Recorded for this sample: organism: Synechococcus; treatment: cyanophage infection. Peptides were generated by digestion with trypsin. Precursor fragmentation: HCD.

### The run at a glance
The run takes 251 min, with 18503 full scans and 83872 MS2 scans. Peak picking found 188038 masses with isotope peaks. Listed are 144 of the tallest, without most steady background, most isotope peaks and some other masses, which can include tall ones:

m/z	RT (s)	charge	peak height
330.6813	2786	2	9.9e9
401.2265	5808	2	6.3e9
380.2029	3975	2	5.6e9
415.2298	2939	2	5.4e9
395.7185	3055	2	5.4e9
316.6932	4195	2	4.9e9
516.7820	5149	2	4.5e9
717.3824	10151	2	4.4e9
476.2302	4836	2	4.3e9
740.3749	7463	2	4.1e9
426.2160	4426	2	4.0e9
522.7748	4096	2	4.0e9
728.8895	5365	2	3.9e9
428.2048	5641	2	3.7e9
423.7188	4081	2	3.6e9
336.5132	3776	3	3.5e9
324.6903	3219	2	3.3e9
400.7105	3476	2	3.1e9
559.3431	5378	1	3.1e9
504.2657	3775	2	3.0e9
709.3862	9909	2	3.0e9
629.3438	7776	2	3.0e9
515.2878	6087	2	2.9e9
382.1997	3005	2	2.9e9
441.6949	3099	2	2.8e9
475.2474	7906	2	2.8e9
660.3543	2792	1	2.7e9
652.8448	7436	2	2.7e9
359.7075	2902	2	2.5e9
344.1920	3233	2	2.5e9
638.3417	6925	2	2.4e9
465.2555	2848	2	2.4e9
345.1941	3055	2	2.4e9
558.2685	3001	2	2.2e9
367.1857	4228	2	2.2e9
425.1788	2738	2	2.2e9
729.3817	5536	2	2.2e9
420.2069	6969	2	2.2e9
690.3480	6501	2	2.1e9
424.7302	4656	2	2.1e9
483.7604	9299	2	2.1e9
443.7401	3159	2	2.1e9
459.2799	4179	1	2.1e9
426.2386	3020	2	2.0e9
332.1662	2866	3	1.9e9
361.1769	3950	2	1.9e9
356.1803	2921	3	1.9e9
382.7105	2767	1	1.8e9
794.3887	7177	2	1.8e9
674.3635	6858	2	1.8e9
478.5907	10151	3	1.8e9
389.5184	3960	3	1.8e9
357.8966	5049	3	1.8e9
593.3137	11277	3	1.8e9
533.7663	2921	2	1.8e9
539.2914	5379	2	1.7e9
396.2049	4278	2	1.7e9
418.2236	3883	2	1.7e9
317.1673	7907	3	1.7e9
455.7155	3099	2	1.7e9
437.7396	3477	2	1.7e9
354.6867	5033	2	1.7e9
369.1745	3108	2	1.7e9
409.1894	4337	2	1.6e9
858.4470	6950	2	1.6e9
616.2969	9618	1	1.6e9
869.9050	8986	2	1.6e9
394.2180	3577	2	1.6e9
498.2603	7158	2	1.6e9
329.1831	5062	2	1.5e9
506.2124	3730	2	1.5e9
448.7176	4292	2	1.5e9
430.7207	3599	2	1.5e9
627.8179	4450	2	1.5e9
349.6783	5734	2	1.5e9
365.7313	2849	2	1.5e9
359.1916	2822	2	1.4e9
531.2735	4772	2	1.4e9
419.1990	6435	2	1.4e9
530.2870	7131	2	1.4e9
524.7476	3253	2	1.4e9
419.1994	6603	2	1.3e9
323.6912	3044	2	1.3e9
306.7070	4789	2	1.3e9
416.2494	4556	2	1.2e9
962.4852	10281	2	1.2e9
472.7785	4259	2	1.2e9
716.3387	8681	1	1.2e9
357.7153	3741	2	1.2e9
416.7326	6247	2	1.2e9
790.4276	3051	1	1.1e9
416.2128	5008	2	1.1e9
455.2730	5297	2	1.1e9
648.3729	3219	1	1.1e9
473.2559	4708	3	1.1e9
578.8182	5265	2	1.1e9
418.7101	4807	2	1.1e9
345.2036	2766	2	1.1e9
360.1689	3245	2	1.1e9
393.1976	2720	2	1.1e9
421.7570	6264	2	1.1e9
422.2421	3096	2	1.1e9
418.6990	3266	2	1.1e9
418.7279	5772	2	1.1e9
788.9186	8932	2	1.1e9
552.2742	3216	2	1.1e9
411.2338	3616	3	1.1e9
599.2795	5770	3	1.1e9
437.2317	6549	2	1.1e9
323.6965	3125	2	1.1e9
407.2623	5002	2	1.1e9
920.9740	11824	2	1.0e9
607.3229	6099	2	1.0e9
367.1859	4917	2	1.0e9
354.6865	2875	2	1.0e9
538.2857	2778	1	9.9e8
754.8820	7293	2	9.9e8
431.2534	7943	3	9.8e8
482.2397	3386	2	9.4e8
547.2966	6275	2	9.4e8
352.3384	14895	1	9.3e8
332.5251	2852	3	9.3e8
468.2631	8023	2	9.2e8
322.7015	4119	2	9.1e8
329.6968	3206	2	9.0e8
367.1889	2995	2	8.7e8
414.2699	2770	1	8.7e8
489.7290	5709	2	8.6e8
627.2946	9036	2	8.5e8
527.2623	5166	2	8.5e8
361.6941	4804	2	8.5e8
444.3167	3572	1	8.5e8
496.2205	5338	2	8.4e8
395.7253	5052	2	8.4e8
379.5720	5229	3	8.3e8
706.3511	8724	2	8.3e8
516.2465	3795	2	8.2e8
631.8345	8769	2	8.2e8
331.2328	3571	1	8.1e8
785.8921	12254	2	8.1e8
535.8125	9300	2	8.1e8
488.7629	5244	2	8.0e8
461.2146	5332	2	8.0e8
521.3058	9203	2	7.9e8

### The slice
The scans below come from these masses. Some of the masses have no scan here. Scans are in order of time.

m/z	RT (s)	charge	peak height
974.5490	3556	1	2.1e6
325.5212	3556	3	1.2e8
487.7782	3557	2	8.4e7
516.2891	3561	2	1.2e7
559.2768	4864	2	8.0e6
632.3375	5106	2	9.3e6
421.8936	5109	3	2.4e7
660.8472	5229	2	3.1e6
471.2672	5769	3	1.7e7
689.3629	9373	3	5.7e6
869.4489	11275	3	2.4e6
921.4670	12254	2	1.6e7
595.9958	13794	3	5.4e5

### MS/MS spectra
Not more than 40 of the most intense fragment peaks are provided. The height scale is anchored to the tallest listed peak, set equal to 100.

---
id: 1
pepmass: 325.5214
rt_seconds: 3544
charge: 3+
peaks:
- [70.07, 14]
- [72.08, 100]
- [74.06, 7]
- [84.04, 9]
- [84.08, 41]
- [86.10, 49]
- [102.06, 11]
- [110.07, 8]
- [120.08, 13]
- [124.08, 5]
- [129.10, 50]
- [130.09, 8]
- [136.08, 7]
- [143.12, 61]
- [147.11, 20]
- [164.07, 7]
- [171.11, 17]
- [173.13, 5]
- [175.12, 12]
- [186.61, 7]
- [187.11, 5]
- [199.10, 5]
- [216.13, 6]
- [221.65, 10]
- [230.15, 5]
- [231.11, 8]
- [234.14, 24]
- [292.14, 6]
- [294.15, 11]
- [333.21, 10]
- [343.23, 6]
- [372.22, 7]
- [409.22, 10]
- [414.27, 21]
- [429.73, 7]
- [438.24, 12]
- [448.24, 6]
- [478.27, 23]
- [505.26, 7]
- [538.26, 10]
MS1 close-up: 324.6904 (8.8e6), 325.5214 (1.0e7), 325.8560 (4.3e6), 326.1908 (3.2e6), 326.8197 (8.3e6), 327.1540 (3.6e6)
What each peak is: 72.08 -> imm. V; 74.06 -> y1++; 84.04 -> imm. E-H2O; 84.08 -> imm. K-NH3; 86.10 -> imm. L/I; 102.06 -> imm. E; 129.10 -> y1-H2O+; 130.09 -> y1-NH3+; 147.11 -> y1+; 216.13 -> y2-H2O+; 234.14 -> y2+; 333.21 -> y3+; 429.73 -> y8-NH3++; 438.24 -> y8++; 448.24 -> y4+; 505.26 -> y5+
ID: VKELGDVSK (very high)

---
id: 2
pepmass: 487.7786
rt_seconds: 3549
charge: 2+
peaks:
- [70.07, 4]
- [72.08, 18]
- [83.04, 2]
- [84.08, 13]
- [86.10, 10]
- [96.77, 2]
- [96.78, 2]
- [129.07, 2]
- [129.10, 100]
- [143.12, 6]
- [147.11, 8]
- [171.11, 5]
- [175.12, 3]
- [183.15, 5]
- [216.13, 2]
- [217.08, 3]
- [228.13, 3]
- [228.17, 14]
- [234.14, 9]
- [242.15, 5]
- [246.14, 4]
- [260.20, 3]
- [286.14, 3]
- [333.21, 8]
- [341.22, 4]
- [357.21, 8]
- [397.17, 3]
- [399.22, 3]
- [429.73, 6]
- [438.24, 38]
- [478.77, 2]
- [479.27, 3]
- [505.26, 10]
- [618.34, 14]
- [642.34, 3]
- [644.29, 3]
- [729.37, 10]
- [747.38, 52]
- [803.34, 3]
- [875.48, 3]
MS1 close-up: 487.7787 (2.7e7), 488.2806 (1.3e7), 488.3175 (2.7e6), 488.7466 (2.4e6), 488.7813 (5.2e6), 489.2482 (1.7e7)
The same neutral mass as scan 1, at another charge and at about the same time. Shared peaks include that scan's y1+, y2+, y3+, y5+ and y8++.
What each peak is: 72.08 -> imm. V; 84.08 -> imm. K-NH3; 86.10 -> imm. L/I; 129.10 -> y1-H2O+; 143.12 -> internal LG-CO; 147.11 -> y1+; 171.11 -> internal LG; 216.13 -> y2-H2O+; 228.17 -> b2+; 234.14 -> y2+; 286.14 -> internal LGD; 333.21 -> y3+; 357.21 -> b3+; 429.73 -> y8-NH3++; 438.24 -> y8++; 478.77 -> precursor-H2O++; 479.27 -> precursor-NH3++; 505.26 -> y5+; 618.34 -> y6+; 642.34 -> b6+; 729.37 -> y7-H2O+; 747.38 -> y7+; 875.48 -> y8+
ID: VKELGDVSK (very high)

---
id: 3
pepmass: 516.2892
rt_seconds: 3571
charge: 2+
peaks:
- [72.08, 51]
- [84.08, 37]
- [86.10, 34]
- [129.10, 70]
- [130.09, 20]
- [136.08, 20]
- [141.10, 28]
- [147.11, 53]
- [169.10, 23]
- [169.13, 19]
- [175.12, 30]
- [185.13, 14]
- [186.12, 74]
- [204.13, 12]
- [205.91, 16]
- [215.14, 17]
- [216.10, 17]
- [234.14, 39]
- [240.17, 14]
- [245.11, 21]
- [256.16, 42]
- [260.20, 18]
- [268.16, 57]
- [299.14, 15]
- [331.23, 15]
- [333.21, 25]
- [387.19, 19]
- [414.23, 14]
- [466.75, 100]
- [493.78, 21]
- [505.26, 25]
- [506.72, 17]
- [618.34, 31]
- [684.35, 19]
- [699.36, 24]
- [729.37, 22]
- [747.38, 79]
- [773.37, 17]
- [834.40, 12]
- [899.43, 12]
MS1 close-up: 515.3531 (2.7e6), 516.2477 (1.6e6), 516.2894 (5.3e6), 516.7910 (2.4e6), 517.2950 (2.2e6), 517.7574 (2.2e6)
Against scan 2, this peptide measures about 57.02 Da heavier. Recurring here: scan 2's y1+, y2+, y3+, y5+, y6+ and y7+. Shifted by that mass, divided by the ion's charge: scan 2's b3+ to 414.23, b6+ to 699.36, y8++ to 466.75.
What each peak is: 72.08 -> imm. V; 84.08 -> imm. K-NH3; 86.10 -> imm. L/I; 129.10 -> y1-H2O+; 130.09 -> y1-NH3+; 147.11 -> y1+; 234.14 -> y2+; 268.16 -> b2-NH3+; 333.21 -> y3+; 414.23 -> b3+; 466.75 -> y8++; 505.26 -> y5+; 618.34 -> y6+; 699.36 -> b6+; 729.37 -> y7-H2O+; 747.38 -> y7+
ID: VK(cam)ELGDVSK (moderate) or (cam)-VKELGDVSK (very low)
Too few site-determining ions to place the modification firmly.

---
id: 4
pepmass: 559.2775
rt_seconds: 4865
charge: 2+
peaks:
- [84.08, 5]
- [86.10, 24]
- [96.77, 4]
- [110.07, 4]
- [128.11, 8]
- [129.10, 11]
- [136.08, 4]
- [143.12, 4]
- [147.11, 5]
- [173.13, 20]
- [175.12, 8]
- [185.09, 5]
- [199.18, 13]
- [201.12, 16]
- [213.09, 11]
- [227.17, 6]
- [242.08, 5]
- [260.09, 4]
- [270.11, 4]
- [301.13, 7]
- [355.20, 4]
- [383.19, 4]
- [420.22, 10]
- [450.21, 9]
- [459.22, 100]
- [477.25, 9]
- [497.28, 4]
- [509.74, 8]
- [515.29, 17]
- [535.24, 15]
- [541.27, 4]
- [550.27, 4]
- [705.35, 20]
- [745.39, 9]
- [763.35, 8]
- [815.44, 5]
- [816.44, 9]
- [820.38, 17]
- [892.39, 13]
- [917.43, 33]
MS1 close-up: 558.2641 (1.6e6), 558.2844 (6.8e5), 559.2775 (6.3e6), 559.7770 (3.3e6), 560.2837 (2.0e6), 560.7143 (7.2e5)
What each peak is: 86.10 -> imm. L/I; 173.13 -> a2+; 175.12 -> y1+; 185.09 -> internal PD-CO; 201.12 -> b2+; 213.09 -> internal PD; 270.11 -> internal PDG; 383.19 -> internal PDGL; 420.22 -> y4+; 450.21 -> y9-H2O++; 459.22 -> y9++; 509.74 -> y10++; 535.24 -> y5+; 550.27 -> precursor-H2O++; 705.35 -> y7+; 820.38 -> y8+; 917.43 -> y9+
ID: VTPDGLDASSR (very high)

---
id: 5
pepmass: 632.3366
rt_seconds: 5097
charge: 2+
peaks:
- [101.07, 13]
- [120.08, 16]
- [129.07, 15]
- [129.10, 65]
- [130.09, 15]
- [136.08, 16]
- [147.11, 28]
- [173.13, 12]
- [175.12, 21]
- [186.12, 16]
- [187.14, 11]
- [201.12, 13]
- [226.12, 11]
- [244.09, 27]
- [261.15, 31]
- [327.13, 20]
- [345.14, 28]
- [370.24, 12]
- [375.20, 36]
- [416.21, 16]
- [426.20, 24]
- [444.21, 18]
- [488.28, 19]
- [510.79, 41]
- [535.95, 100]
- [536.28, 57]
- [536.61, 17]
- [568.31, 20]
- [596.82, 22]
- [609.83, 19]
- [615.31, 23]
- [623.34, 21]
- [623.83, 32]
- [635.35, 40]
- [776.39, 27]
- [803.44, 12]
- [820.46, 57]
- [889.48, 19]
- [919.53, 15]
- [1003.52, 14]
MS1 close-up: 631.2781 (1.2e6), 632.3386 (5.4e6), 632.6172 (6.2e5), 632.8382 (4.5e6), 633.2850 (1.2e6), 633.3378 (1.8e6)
What each peak is: 101.07 -> a2+; 120.08 -> imm. F; 129.07 -> b2+; 129.10 -> y1-H2O+; 130.09 -> y1-NH3+; 147.11 -> y1+; 173.13 -> internal TV-CO; 201.12 -> internal TV; 244.09 -> b3+; 261.15 -> y2+; 327.13 -> b4-H2O+; 345.14 -> b4+; 375.20 -> y3+; 416.21 -> a5+; 426.20 -> b5-H2O+; 444.21 -> b5+; 488.28 -> y4+; 510.79 -> y8++; 568.31 -> y9++; 596.82 -> y10++; 623.83 -> precursor-NH3++; 635.35 -> y5+; 776.39 -> b7+; 803.44 -> y6-NH3+; 820.46 -> y6+; 889.48 -> b8+; 919.53 -> y7+; 1003.52 -> b9+
ID: AGDTVK(cam)FINNK (high)

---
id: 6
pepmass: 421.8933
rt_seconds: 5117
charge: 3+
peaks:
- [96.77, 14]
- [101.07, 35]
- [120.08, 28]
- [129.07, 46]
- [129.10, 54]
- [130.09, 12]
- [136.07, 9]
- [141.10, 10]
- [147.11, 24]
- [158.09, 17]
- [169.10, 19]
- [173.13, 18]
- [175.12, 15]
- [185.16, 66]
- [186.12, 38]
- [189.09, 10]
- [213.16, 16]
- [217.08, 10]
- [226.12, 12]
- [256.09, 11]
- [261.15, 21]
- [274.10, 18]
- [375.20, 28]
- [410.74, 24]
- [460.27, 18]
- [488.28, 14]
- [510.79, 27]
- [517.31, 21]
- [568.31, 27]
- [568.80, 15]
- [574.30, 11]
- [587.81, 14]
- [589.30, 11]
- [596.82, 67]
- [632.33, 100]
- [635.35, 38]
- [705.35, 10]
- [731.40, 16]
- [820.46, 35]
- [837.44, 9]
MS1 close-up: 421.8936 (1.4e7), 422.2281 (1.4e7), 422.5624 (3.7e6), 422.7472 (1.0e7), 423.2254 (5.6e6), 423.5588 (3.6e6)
The same neutral mass as scan 5, at another charge and at about the same time. Shared peaks include scan 5's y2+, y3+, y4+, y5+, y6+, y8++, y9++ and y10++.
What each peak is: 101.07 -> a2+; 120.08 -> imm. F; 129.07 -> b2+; 129.10 -> y1-H2O+; 130.09 -> y1-NH3+; 147.11 -> y1+; 189.09 -> internal DT-CO; 217.08 -> internal DT; 256.09 -> internal GDT-H2O; 261.15 -> y2+; 274.10 -> internal GDT; 375.20 -> y3+; 410.74 -> y6++; 460.27 -> y7++; 488.28 -> y4+; 510.79 -> y8++; 568.31 -> y9++; 587.81 -> y10-H2O++; 596.82 -> y10++; 632.33 -> precursor++; 635.35 -> y5+; 820.46 -> y6+
ID: AGDTVK(cam)FINNK (high)

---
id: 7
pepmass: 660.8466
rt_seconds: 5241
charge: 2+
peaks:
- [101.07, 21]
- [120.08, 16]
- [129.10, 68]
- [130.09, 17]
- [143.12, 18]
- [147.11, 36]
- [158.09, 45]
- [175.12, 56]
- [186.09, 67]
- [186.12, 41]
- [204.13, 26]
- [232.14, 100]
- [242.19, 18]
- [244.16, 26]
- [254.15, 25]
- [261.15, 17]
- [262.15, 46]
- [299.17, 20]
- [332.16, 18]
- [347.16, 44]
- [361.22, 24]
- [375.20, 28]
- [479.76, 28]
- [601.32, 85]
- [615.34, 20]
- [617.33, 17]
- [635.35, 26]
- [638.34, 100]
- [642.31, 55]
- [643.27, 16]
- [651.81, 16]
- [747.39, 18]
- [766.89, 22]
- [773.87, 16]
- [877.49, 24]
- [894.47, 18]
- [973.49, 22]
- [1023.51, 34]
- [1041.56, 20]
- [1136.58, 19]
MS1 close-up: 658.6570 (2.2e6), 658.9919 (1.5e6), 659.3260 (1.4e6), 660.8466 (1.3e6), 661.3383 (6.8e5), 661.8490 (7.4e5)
What each peak is: 101.07 -> a2+; 120.08 -> imm. F; 129.10 -> y1-H2O+; 130.09 -> y1-NH3+; 147.11 -> y1+; 261.15 -> y2+; 375.20 -> y3+; 635.35 -> y5+
ID: AGDTVK(glut)FINNK (low)

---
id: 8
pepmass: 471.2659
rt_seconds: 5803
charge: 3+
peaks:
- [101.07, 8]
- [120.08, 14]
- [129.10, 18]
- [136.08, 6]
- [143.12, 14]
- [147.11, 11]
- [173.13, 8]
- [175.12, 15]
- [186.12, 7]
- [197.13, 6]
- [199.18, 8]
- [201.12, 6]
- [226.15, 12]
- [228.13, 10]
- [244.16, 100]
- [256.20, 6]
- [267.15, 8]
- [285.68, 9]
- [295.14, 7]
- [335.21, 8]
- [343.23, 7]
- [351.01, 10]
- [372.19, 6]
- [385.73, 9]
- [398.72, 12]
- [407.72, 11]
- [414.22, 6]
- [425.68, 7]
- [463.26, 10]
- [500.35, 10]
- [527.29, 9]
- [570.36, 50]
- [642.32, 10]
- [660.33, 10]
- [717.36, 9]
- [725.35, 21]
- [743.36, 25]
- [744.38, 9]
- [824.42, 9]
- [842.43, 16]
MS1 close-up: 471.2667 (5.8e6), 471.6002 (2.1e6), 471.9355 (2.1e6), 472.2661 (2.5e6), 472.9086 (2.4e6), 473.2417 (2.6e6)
What each peak is: 101.07 -> imm. Q; 129.10 -> y1-H2O+; 147.11 -> y1+; 173.13 -> internal TV-CO; 197.13 -> internal VP; 201.12 -> internal TV; 226.15 -> y2-H2O+; 228.13 -> internal VGA; 244.16 -> y2+; 285.68 -> y6++; 343.23 -> y3+; 372.19 -> b7++; 527.29 -> b5+; 570.36 -> y6+; 642.32 -> b6+; 725.35 -> b7-H2O+; 743.36 -> b7+; 824.42 -> b8-H2O+; 842.43 -> b8+
ID: GGQK(cam)VDTVVGAVPK (very low) or (cam)-GGQKVDTVVGAVPK (very low)
Too few site-determining ions to place the modification firmly.

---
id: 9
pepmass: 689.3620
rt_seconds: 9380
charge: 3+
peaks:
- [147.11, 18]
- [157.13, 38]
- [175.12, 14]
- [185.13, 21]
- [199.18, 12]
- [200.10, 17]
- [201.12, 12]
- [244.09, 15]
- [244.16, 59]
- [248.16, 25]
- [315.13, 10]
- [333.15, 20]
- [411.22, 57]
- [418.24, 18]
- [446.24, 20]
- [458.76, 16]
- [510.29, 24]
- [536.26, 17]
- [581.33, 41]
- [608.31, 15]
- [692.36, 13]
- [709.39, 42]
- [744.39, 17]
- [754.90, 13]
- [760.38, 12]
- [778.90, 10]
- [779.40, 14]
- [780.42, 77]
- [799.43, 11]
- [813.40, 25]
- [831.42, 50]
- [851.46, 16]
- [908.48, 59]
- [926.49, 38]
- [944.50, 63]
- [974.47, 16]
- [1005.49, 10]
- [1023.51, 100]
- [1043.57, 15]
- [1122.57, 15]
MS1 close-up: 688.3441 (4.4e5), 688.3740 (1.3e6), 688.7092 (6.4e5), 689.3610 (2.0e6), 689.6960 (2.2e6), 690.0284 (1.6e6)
What each peak is: 147.11 -> y1+; 157.13 -> a2+; 185.13 -> b2+; 200.10 -> internal AQ; 201.12 -> internal SL; 248.16 -> y2+; 411.22 -> y3+; 510.29 -> y4+; 581.33 -> y5+; 608.31 -> b12++; 692.36 -> y6-NH3+; 709.39 -> y6+; 778.90 -> b16++; 779.40 -> b16++ 13C; 780.42 -> y7+; 851.46 -> y8+; 908.48 -> y9+; 1005.49 -> y10-NH3+
ID: ALTSK(cm)ADSLVNGAAQAVYTK (moderate)

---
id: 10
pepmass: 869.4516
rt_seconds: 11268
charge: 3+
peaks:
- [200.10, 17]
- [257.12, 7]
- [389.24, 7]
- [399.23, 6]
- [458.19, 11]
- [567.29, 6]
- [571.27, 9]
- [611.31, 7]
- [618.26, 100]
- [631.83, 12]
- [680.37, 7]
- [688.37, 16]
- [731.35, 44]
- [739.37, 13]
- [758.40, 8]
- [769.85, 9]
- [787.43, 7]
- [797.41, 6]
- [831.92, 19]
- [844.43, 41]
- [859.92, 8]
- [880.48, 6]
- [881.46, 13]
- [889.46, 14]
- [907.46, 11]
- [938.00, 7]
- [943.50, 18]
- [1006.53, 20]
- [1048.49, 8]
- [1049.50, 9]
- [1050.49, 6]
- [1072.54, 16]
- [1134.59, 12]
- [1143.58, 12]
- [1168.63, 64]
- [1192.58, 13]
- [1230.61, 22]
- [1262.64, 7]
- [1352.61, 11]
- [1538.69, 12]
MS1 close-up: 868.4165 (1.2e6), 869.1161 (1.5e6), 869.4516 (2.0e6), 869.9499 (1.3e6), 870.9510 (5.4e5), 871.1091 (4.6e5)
What each peak is: 257.12 -> internal QQ; 399.23 -> b3+; 611.31 -> b5+; 618.26 -> y5+; 631.83 -> b11++; 688.37 -> b12++; 731.35 -> y6+; 739.37 -> b6+; 758.40 -> b14-H2O++; 831.92 -> b15++; 844.43 -> y7+; 881.46 -> b16++; 907.46 -> b8+; 938.00 -> b17++; 943.50 -> y8+; 1006.53 -> b9+; 1072.54 -> y9+; 1134.59 -> b10+; 1143.58 -> y10+; 1230.61 -> y11+; 1262.64 -> b11+
ID: ELRPDQPAVQQLSAEVLLPAC(cam)DR at M+1 (very high)

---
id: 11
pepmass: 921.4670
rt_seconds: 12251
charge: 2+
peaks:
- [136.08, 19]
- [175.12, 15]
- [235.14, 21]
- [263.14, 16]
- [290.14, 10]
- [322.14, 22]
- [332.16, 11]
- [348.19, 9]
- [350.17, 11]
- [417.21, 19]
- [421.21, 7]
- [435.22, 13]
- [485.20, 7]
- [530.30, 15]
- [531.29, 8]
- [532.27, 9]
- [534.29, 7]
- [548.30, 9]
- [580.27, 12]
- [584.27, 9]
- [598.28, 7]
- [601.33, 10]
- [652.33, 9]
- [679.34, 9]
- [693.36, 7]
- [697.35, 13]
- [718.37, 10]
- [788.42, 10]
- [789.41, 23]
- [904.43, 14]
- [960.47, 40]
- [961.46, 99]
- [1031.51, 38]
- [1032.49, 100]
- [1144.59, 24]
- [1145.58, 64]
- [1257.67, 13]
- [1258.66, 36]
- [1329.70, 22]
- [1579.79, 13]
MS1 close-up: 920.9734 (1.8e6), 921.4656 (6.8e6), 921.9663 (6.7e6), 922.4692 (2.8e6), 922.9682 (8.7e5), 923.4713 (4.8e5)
What each peak is: 136.08 -> imm. Y; 175.12 -> y1+; 235.14 -> a2+; 263.14 -> b2+; 290.14 -> y2+; 322.14 -> internal SYA; 332.16 -> b3-H2O+; 348.19 -> internal YAL; 350.17 -> b3+; 421.21 -> internal VSYA; 435.22 -> internal SYAL; 532.27 -> y4+; 584.27 -> b5+; 679.34 -> b6-H2O+; 697.35 -> b6+; 718.37 -> y6+; 789.41 -> y7+; 904.43 -> y8+; 961.46 -> y9+; 1032.49 -> y10+; 1145.58 -> y11+; 1258.66 -> y12+; 1329.70 -> y13+; 1579.79 -> y15+
ID: YVSYALLAGDASVLQ(deam)DR (high)

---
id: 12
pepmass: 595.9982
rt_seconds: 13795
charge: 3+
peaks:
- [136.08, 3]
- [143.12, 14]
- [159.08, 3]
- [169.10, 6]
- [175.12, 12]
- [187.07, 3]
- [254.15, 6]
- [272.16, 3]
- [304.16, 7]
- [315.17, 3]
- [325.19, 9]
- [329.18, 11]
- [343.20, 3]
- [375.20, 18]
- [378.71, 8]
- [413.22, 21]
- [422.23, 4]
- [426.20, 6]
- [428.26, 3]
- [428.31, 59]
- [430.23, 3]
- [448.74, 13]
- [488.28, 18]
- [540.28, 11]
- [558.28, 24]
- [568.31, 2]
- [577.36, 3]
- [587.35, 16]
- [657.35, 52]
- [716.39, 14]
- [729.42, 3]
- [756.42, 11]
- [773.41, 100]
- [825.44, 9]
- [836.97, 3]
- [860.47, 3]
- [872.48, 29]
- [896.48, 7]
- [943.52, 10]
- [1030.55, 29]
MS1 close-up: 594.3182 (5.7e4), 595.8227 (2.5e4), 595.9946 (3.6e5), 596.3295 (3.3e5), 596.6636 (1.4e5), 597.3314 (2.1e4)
What each peak is: 143.12 -> a1+; 159.08 -> internal AS; 175.12 -> y1+; 187.07 -> internal GE; 254.15 -> b2-H2O+; 272.16 -> b2+; 304.16 -> y2+; 315.17 -> internal SQV; 325.19 -> b3-H2O+; 343.20 -> b3+; 375.20 -> y3+; 430.23 -> b4+; 488.28 -> y4+; 540.28 -> b5-H2O+; 558.28 -> b5+; 587.35 -> y5+; 657.35 -> b6+; 716.39 -> y6+; 756.42 -> b7+; 773.41 -> y7+; 825.44 -> b8-H2O+; 872.48 -> y8+; 896.48 -> b9-H2O+; 943.52 -> y9+; 1030.55 -> y10+
ID: (cam)-LTASQVVSAVGEVLAER (very low)

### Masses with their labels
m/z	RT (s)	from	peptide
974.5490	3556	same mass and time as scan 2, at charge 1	VKELGDVSK
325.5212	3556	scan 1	VKELGDVSK
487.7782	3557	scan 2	VKELGDVSK
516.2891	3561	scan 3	VK(cam)ELGDVSK (uncertain)
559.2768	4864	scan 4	VTPDGLDASSR
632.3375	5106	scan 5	AGDTVK(cam)FINNK
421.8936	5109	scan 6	AGDTVK(cam)FINNK
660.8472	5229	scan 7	AGDTVK(glut)FINNK (only a guess)
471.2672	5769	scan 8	GGQK(cam)VDTVVGAVPK (only a guess)
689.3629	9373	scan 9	ALTSK(cm)ADSLVNGAAQAVYTK (uncertain)
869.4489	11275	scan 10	ELRPDQPAVQQLSAEVLLPAC(cam)DR at M+1
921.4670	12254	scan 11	YVSYALLAGDASVLQ(deam)DR
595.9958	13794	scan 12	(cam)-LTASQVVSAVGEVLAER (only a guess)